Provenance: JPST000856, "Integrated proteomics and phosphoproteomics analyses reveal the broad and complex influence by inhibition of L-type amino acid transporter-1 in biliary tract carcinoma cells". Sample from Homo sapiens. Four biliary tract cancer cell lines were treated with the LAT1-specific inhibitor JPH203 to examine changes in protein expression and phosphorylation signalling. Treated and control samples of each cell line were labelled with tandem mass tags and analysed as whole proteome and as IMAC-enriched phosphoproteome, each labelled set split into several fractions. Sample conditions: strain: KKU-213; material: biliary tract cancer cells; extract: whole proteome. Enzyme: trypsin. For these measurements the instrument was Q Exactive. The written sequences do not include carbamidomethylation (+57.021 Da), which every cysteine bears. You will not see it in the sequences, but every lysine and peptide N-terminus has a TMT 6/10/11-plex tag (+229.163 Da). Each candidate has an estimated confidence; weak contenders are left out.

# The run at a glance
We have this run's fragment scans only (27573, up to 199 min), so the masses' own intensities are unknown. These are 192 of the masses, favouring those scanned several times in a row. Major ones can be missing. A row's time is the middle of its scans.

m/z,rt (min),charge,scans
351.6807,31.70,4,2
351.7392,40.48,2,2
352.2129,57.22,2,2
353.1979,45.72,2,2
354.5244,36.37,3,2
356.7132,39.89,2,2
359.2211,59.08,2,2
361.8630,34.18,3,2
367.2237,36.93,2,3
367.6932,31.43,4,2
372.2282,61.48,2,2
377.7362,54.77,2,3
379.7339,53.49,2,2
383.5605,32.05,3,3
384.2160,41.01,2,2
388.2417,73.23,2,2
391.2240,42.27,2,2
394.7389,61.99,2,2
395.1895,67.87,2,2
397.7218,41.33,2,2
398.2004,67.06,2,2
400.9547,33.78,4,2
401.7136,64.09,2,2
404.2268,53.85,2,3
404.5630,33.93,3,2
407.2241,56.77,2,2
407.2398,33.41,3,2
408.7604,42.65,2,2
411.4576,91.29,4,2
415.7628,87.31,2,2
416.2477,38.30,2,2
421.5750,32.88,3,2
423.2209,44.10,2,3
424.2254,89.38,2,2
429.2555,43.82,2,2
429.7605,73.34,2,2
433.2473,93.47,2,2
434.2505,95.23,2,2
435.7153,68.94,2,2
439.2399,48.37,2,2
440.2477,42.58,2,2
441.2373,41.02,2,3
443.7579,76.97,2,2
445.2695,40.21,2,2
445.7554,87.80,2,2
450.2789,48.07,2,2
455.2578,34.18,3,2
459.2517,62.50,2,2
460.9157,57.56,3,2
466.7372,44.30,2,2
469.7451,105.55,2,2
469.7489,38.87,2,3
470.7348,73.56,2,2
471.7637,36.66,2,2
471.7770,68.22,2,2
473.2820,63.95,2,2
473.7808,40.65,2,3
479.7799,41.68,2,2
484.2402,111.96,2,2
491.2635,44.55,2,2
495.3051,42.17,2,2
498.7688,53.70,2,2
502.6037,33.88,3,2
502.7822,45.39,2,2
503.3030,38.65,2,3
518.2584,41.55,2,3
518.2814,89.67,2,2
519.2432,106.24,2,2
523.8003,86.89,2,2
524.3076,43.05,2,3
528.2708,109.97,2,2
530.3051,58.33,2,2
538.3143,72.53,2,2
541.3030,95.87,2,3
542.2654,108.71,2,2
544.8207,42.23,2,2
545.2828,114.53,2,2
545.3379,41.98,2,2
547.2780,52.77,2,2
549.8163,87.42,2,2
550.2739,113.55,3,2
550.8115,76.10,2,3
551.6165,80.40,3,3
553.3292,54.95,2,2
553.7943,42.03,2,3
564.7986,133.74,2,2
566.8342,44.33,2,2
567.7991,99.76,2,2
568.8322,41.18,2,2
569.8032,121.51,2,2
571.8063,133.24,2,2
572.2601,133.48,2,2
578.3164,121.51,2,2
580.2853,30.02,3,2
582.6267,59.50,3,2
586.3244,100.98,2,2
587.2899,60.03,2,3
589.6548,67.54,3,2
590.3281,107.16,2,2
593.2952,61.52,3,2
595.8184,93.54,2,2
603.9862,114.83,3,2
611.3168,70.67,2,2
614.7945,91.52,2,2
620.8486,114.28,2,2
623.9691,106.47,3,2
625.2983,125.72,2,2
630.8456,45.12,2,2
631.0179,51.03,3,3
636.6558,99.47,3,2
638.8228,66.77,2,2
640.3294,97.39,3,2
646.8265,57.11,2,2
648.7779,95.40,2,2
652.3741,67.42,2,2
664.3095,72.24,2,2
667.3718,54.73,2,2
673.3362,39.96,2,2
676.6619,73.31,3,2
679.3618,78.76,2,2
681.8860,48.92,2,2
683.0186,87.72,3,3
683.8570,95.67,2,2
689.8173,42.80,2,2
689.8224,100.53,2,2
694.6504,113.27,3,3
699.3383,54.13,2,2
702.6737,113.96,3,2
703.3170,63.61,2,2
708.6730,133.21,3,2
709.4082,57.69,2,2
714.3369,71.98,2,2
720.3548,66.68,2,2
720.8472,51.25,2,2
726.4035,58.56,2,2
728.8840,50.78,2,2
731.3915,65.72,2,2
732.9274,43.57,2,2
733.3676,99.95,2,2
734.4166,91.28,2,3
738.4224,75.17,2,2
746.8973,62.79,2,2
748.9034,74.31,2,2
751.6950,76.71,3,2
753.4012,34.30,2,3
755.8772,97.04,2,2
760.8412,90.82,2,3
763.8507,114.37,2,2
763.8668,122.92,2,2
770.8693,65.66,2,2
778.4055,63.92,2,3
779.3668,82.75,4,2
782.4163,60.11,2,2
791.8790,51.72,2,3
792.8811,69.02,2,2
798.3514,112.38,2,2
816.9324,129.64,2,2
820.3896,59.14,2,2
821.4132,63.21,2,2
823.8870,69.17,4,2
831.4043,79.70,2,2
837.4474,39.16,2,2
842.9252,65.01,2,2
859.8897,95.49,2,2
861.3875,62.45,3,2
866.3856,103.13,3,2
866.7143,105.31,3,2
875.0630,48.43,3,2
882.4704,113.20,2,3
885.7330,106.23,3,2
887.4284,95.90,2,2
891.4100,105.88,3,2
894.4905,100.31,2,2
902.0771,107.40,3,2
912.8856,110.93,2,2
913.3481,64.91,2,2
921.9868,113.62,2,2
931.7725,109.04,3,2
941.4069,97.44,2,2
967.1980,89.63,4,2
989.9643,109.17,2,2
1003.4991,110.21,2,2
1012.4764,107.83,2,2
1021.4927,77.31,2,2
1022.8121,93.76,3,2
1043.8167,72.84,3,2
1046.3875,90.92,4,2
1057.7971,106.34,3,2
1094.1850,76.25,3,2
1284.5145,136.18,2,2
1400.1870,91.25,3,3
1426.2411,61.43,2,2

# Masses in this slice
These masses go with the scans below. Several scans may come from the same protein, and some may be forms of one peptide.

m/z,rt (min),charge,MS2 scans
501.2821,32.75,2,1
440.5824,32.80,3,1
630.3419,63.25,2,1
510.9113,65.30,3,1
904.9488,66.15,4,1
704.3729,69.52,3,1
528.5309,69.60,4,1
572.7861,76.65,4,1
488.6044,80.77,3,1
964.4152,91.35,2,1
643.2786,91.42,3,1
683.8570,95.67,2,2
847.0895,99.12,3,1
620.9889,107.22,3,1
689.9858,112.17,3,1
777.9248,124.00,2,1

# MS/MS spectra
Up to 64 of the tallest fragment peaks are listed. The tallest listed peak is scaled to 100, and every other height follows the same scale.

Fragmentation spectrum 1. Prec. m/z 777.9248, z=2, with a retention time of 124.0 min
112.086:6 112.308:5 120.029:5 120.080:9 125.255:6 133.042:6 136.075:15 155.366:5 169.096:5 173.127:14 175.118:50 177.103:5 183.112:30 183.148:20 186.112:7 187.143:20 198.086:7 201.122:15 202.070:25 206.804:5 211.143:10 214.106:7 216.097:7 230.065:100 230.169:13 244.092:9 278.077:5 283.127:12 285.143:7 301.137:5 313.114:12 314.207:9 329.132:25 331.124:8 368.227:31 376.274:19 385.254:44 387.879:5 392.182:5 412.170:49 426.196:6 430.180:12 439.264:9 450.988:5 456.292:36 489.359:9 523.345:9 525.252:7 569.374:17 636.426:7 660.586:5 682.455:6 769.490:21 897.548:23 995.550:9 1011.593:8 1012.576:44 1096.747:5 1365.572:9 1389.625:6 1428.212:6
Peptide: unidentified

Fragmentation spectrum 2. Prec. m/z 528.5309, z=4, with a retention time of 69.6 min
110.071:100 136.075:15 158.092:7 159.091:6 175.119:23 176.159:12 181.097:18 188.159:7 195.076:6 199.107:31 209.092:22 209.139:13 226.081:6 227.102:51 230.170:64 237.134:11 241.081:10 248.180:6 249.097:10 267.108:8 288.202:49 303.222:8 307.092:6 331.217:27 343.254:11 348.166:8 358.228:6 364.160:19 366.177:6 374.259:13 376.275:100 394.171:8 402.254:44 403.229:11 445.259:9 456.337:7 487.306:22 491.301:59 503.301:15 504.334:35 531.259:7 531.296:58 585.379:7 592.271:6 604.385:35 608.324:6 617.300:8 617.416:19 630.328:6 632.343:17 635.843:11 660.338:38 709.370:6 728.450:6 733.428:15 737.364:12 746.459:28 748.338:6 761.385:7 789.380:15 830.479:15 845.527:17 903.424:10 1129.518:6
Peptide: TAEEENPEHVEIQK (firm)
Peak annotations:
m/z 110.07: immonium H
m/z 199.11: internal PE-CO
m/z 209.09: internal PE-H2O
m/z 209.14: internal HV-CO
m/z 227.10: internal PE
m/z 230.17: whole tag
m/z 237.13: internal HV
m/z 249.10: internal EH-H2O
m/z 267.11: internal EH
m/z 303.22: a(1)
m/z 331.22: b(1)
m/z 348.17: internal EHV-H2O
m/z 364.16: internal PEH
m/z 366.18: internal EHV
m/z 374.26: a(2)
m/z 376.28: y(1)
m/z 402.25: b(2)
m/z 487.31: y(2)-NH3
m/z 503.30: a(3)
m/z 504.33: y(2)
m/z 531.30: b(3)
m/z 592.27: internal PEHVE
m/z 617.42: y(3)
m/z 632.34: a(4)
m/z 660.34: b(4)
m/z 728.45: y(4)-H2O
m/z 746.46: y(4)
m/z 761.39: a(5)
m/z 789.38: b(5)
m/z 845.53: y(5)
m/z 903.42: b(6)
m/z 1129.52: b(8)

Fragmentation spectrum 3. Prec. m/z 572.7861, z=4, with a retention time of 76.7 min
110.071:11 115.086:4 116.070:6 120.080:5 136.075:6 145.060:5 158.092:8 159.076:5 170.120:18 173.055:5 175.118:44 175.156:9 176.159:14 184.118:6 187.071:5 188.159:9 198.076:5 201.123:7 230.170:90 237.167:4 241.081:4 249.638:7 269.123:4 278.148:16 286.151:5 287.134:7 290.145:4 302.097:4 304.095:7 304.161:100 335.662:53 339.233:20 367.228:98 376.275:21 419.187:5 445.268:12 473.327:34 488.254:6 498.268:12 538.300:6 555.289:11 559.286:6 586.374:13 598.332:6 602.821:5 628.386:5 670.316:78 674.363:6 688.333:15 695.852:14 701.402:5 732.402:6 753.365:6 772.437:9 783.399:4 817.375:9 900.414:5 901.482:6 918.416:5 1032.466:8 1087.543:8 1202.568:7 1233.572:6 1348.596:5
Peptide: HMGDLN(+0.98)GEEADKLDER (good)
Peak annotations:
m/z 110.07: immonium H
m/z 145.06: internal GD-CO
m/z 158.09: y(1)-NH3
m/z 159.08: internal GE-CO
m/z 173.06: internal GD
m/z 175.12: y(1)
m/z 184.12: b(1)^2
m/z 187.07: internal GE
m/z 230.17: whole tag
m/z 249.64: b(2)^2
m/z 278.15: b(3)^2
m/z 286.15: y(2)-H2O
m/z 287.13: y(2)-NH3
m/z 302.10: internal N(+0.98)GE
m/z 304.10: internal MGD
m/z 304.16: y(2)
m/z 335.66: b(4)^2
m/z 339.23: a(1)
m/z 367.23: b(1)
m/z 419.19: y(3)
m/z 445.27: y(5)^2
m/z 498.27: b(2)
m/z 538.30: y(7)^2
m/z 555.29: b(3)
m/z 586.37: internal DKL
m/z 602.82: y(8)^2
m/z 670.32: b(4)
m/z 695.85: y(10)^2
m/z 701.40: internal DKLD
m/z 753.37: y(11)^2
m/z 783.40: b(5)

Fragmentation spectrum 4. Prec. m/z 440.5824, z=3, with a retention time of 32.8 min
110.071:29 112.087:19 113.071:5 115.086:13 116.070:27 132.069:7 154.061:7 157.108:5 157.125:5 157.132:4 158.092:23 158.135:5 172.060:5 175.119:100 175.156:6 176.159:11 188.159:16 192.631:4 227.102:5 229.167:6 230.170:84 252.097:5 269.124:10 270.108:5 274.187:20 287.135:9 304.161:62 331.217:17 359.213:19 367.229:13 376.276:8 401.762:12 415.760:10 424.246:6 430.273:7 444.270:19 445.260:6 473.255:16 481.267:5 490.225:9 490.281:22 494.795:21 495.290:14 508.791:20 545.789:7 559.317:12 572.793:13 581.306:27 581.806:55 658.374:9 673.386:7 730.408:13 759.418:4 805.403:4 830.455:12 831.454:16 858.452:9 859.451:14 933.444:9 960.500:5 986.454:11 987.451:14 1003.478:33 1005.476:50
Peptide: ENKGEER (firm)
Peak annotations:
m/z 112.09: immonium R-NH3
m/z 157.11: y(1)-H2O
m/z 158.09: y(1)-NH3
m/z 175.12: y(1)
m/z 230.17: whole tag
m/z 287.14: y(2)-NH3
m/z 304.16: y(2)
m/z 331.22: a(1)
m/z 359.21: b(1)
m/z 415.76: b(3)^2
m/z 424.25: y(5)^2
m/z 444.27: b(4)^2
m/z 445.26: a(2)
m/z 473.26: b(2)
m/z 481.27: y(6)^2
m/z 490.23: y(4)
m/z 508.79: b(5)^2
m/z 658.37: internal NKGE
m/z 830.46: y(5)-NH3

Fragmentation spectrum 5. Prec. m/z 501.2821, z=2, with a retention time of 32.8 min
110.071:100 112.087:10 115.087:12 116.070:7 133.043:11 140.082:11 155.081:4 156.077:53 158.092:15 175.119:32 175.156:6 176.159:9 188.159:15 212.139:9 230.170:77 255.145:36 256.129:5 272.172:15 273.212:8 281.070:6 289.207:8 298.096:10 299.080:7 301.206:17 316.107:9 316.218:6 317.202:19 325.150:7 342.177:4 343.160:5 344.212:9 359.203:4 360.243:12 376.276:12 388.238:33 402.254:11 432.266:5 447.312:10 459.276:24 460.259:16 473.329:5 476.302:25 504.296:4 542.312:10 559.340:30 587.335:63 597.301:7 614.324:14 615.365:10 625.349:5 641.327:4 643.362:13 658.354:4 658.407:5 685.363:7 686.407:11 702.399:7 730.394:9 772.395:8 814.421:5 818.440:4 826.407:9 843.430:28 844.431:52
Peptide: SAPGTSPR (firm)
Peak annotations:
m/z 112.09: immonium R-NH3
m/z 158.09: y(1)-NH3
m/z 175.12: y(1)
m/z 230.17: whole tag
m/z 255.15: y(2)-NH3
m/z 256.13: internal PGT
m/z 272.17: y(2)
m/z 289.21: a(1)
m/z 317.20: b(1)
m/z 342.18: y(3)-NH3
m/z 343.16: internal PGTS
m/z 359.20: y(3)
m/z 360.24: a(2)
m/z 388.24: b(2)
m/z 542.31: b(4)
m/z 597.30: y(6)-NH3
m/z 614.32: y(6)
m/z 615.37: a(5)
m/z 625.35: b(5)-H2O
m/z 643.36: b(5)
m/z 685.36: y(7)
m/z 702.40: a(6)
m/z 730.39: b(6)

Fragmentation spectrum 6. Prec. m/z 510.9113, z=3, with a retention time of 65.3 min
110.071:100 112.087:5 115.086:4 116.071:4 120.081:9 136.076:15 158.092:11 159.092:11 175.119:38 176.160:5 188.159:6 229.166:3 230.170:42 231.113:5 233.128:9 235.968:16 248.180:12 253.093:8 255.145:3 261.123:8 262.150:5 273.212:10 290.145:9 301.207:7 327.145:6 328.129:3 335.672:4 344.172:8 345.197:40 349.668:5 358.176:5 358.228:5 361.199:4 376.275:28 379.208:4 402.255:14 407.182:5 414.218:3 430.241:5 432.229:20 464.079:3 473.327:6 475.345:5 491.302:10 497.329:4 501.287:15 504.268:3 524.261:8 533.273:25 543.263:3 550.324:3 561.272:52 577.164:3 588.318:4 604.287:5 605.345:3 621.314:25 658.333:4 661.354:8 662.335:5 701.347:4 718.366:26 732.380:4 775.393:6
Peptide: N(+0.98)SEHDPPYWR (firm)
Peak annotations:
m/z 110.07: immonium H
m/z 112.09: immonium R-NH3
m/z 136.08: immonium Y
m/z 158.09: y(1)-NH3
m/z 159.09: immonium W
m/z 175.12: y(1)
m/z 230.17: whole tag
m/z 233.13: internal PY-CO
m/z 253.09: internal HD
m/z 261.12: internal PY
m/z 344.17: y(2)-NH3
m/z 345.20: b(1)
m/z 349.67: b(4)^2
m/z 358.18: internal PPY
m/z 361.20: y(2)
m/z 407.18: b(5)^2
m/z 414.22: b(2)-H2O
m/z 432.23: b(2)
m/z 524.26: y(3)
m/z 533.27: a(3)
m/z 543.26: b(3)-H2O
m/z 561.27: b(3)
m/z 604.29: y(4)-NH3
m/z 621.31: y(4)
m/z 718.37: y(5)

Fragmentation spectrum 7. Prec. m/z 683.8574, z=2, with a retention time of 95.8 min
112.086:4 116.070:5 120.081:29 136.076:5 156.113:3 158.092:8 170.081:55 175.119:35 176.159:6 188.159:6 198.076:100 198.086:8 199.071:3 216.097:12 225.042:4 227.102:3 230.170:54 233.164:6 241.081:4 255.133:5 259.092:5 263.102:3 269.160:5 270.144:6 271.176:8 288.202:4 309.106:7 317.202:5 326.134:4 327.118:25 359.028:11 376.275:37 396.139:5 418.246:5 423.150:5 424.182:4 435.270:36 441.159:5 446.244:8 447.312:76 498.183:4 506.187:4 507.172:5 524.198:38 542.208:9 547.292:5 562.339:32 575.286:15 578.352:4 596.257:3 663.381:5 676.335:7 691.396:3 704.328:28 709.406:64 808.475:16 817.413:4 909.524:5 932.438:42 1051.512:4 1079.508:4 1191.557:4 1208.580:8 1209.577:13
Peptide: SEEEIDFLR (firm)
Peak annotations:
m/z 112.09: immonium R-NH3
m/z 120.08: immonium F
m/z 158.09: y(1)-NH3
m/z 175.12: y(1)
m/z 230.17: whole tag
m/z 271.18: y(2)-NH3
m/z 288.20: y(2)
m/z 317.20: b(1)
m/z 418.25: a(2)
m/z 435.27: y(3)
m/z 446.24: b(2)
m/z 547.29: a(3)
m/z 575.29: b(3)
m/z 663.38: y(5)
m/z 676.34: a(4)
m/z 704.33: b(4)
m/z 817.41: b(5)
m/z 932.44: b(6)
m/z 1051.51: a(7)
m/z 1079.51: b(7)

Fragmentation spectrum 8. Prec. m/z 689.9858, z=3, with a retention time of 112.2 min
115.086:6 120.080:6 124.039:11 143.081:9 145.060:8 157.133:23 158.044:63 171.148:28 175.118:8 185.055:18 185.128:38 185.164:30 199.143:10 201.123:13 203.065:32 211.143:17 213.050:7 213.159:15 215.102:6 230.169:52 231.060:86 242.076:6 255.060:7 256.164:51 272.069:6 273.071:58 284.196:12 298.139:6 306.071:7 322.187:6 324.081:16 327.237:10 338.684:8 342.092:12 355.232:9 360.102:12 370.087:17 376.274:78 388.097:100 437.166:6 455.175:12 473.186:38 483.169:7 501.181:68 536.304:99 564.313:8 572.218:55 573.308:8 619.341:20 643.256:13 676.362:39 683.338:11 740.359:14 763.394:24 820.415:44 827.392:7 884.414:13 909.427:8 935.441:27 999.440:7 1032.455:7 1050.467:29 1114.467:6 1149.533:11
Peptide: none found

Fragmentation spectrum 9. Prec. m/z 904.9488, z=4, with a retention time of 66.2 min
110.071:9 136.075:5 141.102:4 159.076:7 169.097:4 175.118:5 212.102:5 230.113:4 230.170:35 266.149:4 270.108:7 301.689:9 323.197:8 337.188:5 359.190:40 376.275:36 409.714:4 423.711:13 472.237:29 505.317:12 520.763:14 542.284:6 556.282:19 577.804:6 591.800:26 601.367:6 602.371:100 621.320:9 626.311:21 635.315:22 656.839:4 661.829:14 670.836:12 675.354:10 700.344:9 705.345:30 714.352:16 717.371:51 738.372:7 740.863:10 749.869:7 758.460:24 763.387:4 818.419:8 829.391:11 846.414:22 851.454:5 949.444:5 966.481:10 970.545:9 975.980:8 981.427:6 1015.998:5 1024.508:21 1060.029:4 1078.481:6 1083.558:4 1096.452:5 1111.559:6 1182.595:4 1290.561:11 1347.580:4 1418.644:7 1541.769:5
Peptide: RSEDEPPAASASAAPPPQRDEEEPDGVPEK (firm)
Peak annotations:
m/z 141.10: internal PA-CO
m/z 159.08: internal AS
m/z 169.10: internal PA
m/z 212.10: internal AAS-H2O
m/z 230.11: internal AAS
m/z 230.17: whole tag
m/z 266.15: internal PPA
m/z 270.11: internal PDG
m/z 301.69: y(3)^2
m/z 337.19: internal PPAA
m/z 359.19: b(4)^2
m/z 376.28: y(1)
m/z 423.71: b(5)^2
m/z 472.24: b(6)^2
m/z 505.32: y(2)
m/z 520.76: b(7)^2
m/z 556.28: b(8)^2
m/z 591.80: b(9)^2
m/z 602.37: y(3)
m/z 626.31: b(10)-H2O^2
m/z 635.32: b(10)^2
m/z 661.83: b(11)-H2O^2
m/z 670.84: b(11)^2
m/z 700.34: b(4)-NH3
m/z 705.35: b(12)-H2O^2
m/z 714.35: b(12)^2
m/z 717.37: b(4)
m/z 740.86: b(13)-H2O^2
m/z 749.87: b(13)^2
m/z 758.46: y(5)
m/z 818.42: a(5)
m/z 829.39: b(5)-NH3
m/z 846.41: b(5)
m/z 970.55: y(7)
m/z 975.98: y(15)^2
m/z 1016.00: y(16)-NH3^2
m/z 1024.51: y(16)^2
m/z 1060.03: y(17)^2
m/z 1083.56: a(8)
m/z 1111.56: b(8)
m/z 1182.60: b(9)

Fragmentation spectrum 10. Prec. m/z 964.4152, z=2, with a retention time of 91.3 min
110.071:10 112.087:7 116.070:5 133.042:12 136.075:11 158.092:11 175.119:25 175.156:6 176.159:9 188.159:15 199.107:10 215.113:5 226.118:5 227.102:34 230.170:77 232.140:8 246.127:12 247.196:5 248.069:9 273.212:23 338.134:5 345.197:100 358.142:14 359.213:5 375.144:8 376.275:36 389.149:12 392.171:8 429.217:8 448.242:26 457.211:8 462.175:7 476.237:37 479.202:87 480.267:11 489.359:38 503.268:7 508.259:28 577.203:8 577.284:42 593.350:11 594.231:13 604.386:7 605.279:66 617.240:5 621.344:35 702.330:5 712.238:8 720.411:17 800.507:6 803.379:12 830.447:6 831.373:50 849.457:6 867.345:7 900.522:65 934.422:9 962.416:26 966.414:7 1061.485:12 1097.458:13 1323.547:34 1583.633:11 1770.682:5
Peptide: DMEPEMVCIDSCGR (firm)
Peak annotations:
m/z 112.09: immonium R-NH3
m/z 133.04: immonium C(cam)
m/z 158.09: y(1)-NH3
m/z 175.12: y(1)
m/z 199.11: internal EP-CO
m/z 215.11: y(2)-NH3
m/z 227.10: internal EP
m/z 230.17: whole tag
m/z 232.14: y(2)
m/z 248.07: internal SC
m/z 345.20: b(1)
m/z 358.14: internal MEP
m/z 375.14: y(3)-NH3
m/z 389.15: internal CID
m/z 392.17: y(3)
m/z 448.24: a(2)
m/z 457.21: internal PEMV
m/z 462.18: y(4)-NH3
m/z 476.24: b(2)
m/z 479.20: y(4)
m/z 577.20: y(5)-NH3
m/z 577.28: a(3)
m/z 594.23: y(5)
m/z 605.28: b(3)
m/z 617.24: internal PEMVC
m/z 702.33: b(4)
m/z 803.38: a(5)
m/z 831.37: b(5)
m/z 867.35: y(7)
m/z 934.42: a(6)
m/z 962.42: b(6)
m/z 966.41: y(8)
m/z 1061.49: b(7)
m/z 1097.46: y(9)
m/z 1323.55: y(11)
m/z 1583.63: y(13)

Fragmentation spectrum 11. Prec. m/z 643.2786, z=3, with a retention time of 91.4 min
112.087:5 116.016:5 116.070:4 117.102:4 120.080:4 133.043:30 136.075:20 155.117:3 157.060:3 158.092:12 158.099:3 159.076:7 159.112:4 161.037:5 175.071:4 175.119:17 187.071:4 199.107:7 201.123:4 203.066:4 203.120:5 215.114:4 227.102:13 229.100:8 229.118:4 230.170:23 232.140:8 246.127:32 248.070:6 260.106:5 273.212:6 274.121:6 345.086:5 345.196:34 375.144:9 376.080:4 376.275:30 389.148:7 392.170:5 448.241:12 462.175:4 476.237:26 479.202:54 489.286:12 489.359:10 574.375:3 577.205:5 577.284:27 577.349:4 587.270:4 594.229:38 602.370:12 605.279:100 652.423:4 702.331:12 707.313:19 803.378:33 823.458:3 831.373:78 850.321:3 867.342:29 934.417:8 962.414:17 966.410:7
Same neutral mass as scan 10, in a different charge state and at about the same time. Recurring here: scan 10's b(6), y(1), y(2), y(3), y(4), y(5), y(7) and y(8).
Peptide: DMEPEMVCIDSCGR (firm)
Peak annotations:
m/z 112.09: immonium R-NH3
m/z 133.04: immonium C(cam)
m/z 158.09: y(1)-NH3
m/z 175.07: internal DS-CO
m/z 175.12: y(1)
m/z 199.11: internal EP-CO
m/z 201.12: internal ID-CO
m/z 203.07: internal DS
m/z 215.11: y(2)-NH3
m/z 227.10: internal EP
m/z 229.12: internal ID
m/z 230.17: whole tag
m/z 232.14: y(2)
m/z 246.13: internal CI-CO
m/z 248.07: internal SC
m/z 260.11: internal VC
m/z 274.12: internal CI
m/z 345.20: b(1)
m/z 375.14: y(3)-NH3
m/z 389.15: internal CID
m/z 392.17: y(3)
m/z 448.24: a(2)
m/z 462.18: y(4)-NH3
m/z 476.24: b(2)
m/z 479.20: y(4)
m/z 577.21: y(5)-NH3
m/z 577.28: a(3)
m/z 587.27: b(3)-H2O
m/z 594.23: y(5)
m/z 605.28: b(3)
m/z 702.33: b(4)
m/z 707.31: y(6)
m/z 803.38: a(5)
m/z 831.37: b(5)
m/z 850.32: y(7)-NH3
m/z 867.34: y(7)
m/z 934.42: a(6)
m/z 962.41: b(6)
m/z 966.41: y(8)

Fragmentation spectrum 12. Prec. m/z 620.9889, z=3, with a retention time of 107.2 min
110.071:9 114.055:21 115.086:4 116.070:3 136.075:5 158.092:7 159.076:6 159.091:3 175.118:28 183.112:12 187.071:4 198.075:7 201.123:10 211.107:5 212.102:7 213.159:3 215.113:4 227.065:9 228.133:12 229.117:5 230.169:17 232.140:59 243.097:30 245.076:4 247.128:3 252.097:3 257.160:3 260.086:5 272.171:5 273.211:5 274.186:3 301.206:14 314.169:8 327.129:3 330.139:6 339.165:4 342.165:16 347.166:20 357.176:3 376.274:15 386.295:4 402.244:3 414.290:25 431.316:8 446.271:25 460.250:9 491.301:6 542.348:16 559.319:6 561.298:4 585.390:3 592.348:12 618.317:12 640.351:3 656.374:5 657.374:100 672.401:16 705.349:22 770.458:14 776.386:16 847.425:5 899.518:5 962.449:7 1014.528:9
Peptide: ALQDLEN(+0.98)AASGDATVR (firm)
Peak annotations:
m/z 158.09: y(1)-NH3
m/z 159.08: internal AS
m/z 175.12: y(1)
m/z 183.11: internal TV-H2O
m/z 187.07: internal N(+0.98)A
m/z 201.12: internal TV
m/z 227.07: internal EN(+0.98)-H2O
m/z 229.12: internal DL
m/z 230.17: whole tag
m/z 245.08: internal EN(+0.98)
m/z 257.16: y(2)-NH3
m/z 260.09: internal SGD
m/z 273.21: a(1)
m/z 274.19: y(2)
m/z 301.21: b(1)
m/z 357.18: internal LQD
m/z 386.30: a(2)
m/z 414.29: b(2)
m/z 446.27: y(4)
m/z 542.35: b(3)
m/z 561.30: y(5)
m/z 618.32: y(6)
m/z 640.35: b(4)-NH3
m/z 657.37: b(4)
m/z 705.35: y(7)
m/z 770.46: b(5)
m/z 776.39: y(8)
m/z 847.43: y(9)
m/z 962.45: y(10)
m/z 1014.53: b(7)

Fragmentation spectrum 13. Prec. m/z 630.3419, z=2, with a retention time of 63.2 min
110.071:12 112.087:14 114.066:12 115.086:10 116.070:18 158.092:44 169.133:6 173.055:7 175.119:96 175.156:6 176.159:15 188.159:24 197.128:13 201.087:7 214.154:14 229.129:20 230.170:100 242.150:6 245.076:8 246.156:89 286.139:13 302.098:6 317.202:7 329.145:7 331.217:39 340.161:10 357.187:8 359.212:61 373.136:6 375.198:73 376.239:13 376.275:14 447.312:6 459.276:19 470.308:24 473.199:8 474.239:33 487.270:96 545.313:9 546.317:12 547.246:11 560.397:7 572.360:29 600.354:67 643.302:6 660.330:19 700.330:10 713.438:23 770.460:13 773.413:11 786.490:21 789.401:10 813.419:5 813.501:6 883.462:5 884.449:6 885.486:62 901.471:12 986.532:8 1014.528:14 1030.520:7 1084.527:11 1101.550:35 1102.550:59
Peptide: EQILGDEAR (firm)
Peak annotations:
m/z 112.09: immonium R-NH3
m/z 158.09: y(1)-NH3
m/z 173.06: internal GD
m/z 175.12: y(1)
m/z 201.09: internal EA
m/z 214.15: internal QI-CO
m/z 229.13: y(2)-NH3
m/z 230.17: whole tag
m/z 242.15: internal QI
m/z 245.08: internal DE
m/z 246.16: y(2)
m/z 286.14: internal LGD
m/z 302.10: internal GDE
m/z 331.22: a(1)
m/z 357.19: y(3)-H2O
m/z 359.21: b(1)
m/z 373.14: internal GDEA
m/z 375.20: y(3)
m/z 459.28: a(2)
m/z 473.20: y(4)-NH3
m/z 487.27: b(2)
m/z 547.25: y(5)
m/z 572.36: a(3)
m/z 600.35: b(3)
m/z 643.30: y(6)-NH3
m/z 660.33: y(6)
m/z 713.44: b(4)
m/z 770.46: b(5)
m/z 773.41: y(7)
m/z 883.46: y(8)-H2O
m/z 884.45: y(8)-NH3
m/z 885.49: b(6)
m/z 901.47: y(8)
m/z 986.53: a(7)
m/z 1014.53: b(7)

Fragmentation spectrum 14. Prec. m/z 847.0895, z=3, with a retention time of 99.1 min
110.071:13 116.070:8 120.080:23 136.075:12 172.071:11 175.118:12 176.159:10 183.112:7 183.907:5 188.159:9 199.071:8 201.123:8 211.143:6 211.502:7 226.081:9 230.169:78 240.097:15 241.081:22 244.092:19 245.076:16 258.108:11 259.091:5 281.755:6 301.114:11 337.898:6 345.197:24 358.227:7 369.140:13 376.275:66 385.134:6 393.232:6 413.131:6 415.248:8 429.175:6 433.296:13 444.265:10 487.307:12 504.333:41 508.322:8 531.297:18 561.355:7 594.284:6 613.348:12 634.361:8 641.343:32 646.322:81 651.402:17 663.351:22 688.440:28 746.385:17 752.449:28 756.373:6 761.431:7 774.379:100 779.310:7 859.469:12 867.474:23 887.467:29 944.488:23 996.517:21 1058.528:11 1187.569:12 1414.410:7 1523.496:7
Peptide: DVSDQIGNEEQVEDTFQK (firm)
Peak annotations:
m/z 120.08: immonium F
m/z 172.07: internal GN
m/z 230.17: whole tag
m/z 240.10: internal EQ-H2O
m/z 241.08: internal EE-H2O
m/z 244.09: internal DQ
m/z 245.08: internal ED
m/z 258.11: internal EQ
m/z 259.09: internal EE
m/z 301.11: internal GNE
m/z 345.20: b(1)
m/z 376.28: y(1)
m/z 444.27: b(2)
m/z 487.31: y(2)-NH3
m/z 504.33: y(2)
m/z 531.30: b(3)
m/z 646.32: b(4)
m/z 651.40: y(3)
m/z 746.39: a(5)
m/z 752.45: y(4)
m/z 756.37: b(5)-H2O
m/z 774.38: b(5)
m/z 859.47: a(6)
m/z 867.47: y(5)
m/z 887.47: b(6)
m/z 944.49: b(7)
m/z 996.52: y(6)
m/z 1058.53: b(8)
m/z 1187.57: b(9)

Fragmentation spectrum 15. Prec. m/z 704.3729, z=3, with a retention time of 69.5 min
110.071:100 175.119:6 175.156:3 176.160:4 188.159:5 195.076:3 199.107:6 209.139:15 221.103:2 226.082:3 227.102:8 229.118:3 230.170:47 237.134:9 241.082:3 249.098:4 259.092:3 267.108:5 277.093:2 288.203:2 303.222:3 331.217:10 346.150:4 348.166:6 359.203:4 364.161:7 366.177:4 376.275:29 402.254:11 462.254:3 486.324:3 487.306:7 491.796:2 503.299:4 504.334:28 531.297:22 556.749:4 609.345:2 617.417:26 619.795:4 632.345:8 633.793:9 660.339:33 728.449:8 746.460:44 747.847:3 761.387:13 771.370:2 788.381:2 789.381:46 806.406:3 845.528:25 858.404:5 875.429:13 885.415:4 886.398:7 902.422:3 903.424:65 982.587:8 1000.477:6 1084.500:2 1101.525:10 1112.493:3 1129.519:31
Same neutral mass as scan 2, at another charge and at about the same time. Recurring here: scan 2's b(5), b(6), b(8), y(1), y(2), y(3), y(4) and y(5).
Peptide: TAEEENPEHVEIQK (firm)
Peak annotations:
m/z 110.07: immonium H
m/z 199.11: internal PE-CO
m/z 209.14: internal HV-CO
m/z 227.10: internal PE
m/z 229.12: internal VE
m/z 230.17: whole tag
m/z 237.13: internal HV
m/z 241.08: internal EE-H2O
m/z 249.10: internal EH-H2O
m/z 259.09: internal EE
m/z 267.11: internal EH
m/z 303.22: a(1)
m/z 331.22: b(1)
m/z 346.15: internal PEH-H2O
m/z 348.17: internal EHV-H2O
m/z 364.16: internal PEH
m/z 366.18: internal EHV
m/z 376.28: y(1)
m/z 402.25: b(2)
m/z 486.32: y(2)-H2O
m/z 487.31: y(2)-NH3
m/z 491.80: y(6)^2
m/z 503.30: a(3)
m/z 504.33: y(2)
m/z 531.30: b(3)
m/z 617.42: y(3)
m/z 632.35: a(4)
m/z 633.79: b(9)^2
m/z 660.34: b(4)
m/z 728.45: y(4)-H2O
m/z 746.46: y(4)
m/z 747.85: b(11)^2
m/z 761.39: a(5)
m/z 771.37: b(5)-H2O
m/z 789.38: b(5)
m/z 845.53: y(5)
m/z 875.43: a(6)
m/z 885.42: b(6)-H2O
m/z 886.40: b(6)-NH3
m/z 903.42: b(6)
m/z 982.59: y(6)
m/z 1000.48: b(7)
m/z 1101.53: a(8)
m/z 1112.49: b(8)-NH3
m/z 1129.52: b(8)

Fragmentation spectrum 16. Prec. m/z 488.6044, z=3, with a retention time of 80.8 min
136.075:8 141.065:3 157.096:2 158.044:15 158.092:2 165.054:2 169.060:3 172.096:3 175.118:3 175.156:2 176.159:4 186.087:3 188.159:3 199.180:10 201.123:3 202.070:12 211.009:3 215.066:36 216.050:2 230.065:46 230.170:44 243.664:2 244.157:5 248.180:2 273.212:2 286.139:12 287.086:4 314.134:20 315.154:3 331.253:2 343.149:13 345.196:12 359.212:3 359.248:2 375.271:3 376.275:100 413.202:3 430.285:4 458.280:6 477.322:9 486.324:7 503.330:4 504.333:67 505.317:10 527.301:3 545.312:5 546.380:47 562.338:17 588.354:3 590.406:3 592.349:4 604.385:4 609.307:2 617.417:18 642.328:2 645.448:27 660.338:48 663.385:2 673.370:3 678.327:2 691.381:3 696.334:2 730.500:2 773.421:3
Peptide: DISDIEGEK (firm)
Peak annotations:
m/z 230.17: whole tag
m/z 244.16: y(2)-H2O^2
m/z 345.20: b(1)
m/z 359.25: y(1)-NH3
m/z 376.28: y(1)
m/z 430.29: a(2)
m/z 458.28: b(2)
m/z 505.32: y(2)
m/z 527.30: b(3)-H2O
m/z 545.31: b(3)
m/z 562.34: y(3)
m/z 642.33: b(4)-H2O
m/z 660.34: b(4)
m/z 673.37: y(4)-H2O
m/z 691.38: y(4)
m/z 773.42: b(5)

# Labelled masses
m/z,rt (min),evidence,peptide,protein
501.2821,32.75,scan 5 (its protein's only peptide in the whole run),SAPGTSPR,MLLT1 (rests on one peptide)
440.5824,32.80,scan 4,ENKGEER,HK2
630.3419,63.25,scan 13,EQILGDEAR,MOGS
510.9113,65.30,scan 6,N(+0.98)SEHDPPYWR,MOGS
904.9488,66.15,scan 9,RSEDEPPAASASAAPPPQRDEEEPDGVPEK,PAWR
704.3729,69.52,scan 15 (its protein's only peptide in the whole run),TAEEENPEHVEIQK,MPHOSPH10 (rests on one peptide)
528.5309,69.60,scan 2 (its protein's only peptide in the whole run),TAEEENPEHVEIQK,MPHOSPH10 (rests on one peptide)
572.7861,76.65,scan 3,HMGDLN(+0.98)GEEADKLDER,MDN1
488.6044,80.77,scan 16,DISDIEGEK,HK2
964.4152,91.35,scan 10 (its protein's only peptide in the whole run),DMEPEMVCIDSCGR,EXOSC3 (rests on one peptide)
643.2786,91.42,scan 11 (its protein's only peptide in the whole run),DMEPEMVCIDSCGR,EXOSC3 (rests on one peptide)
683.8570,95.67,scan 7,SEEEIDFLR,EIF3L
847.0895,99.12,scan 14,DVSDQIGNEEQVEDTFQK,MDN1
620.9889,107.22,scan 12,ALQDLEN(+0.98)AASGDATVR,RPRD1B
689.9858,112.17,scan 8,unknown,-
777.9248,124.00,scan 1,unknown,-

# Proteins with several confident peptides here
- Scans 3 and 14: 2 peptides of Midasin (MDN1, Q9NU22). These scans cover residues 4688-4705 and 4762-4777 of its 5596 residues.
- Scans 4 and 16: 2 peptides of Hexokinase-2 (HK2, P52789). These scans cover residues 338-346 and 399-405 of its 917 residues.
- Scans 6 and 13: 2 peptides of Mannosyl-oligosaccharide glucosidase (MOGS, Q13724). These scans cover residues 487-495 and 742-751 of its 837 residues.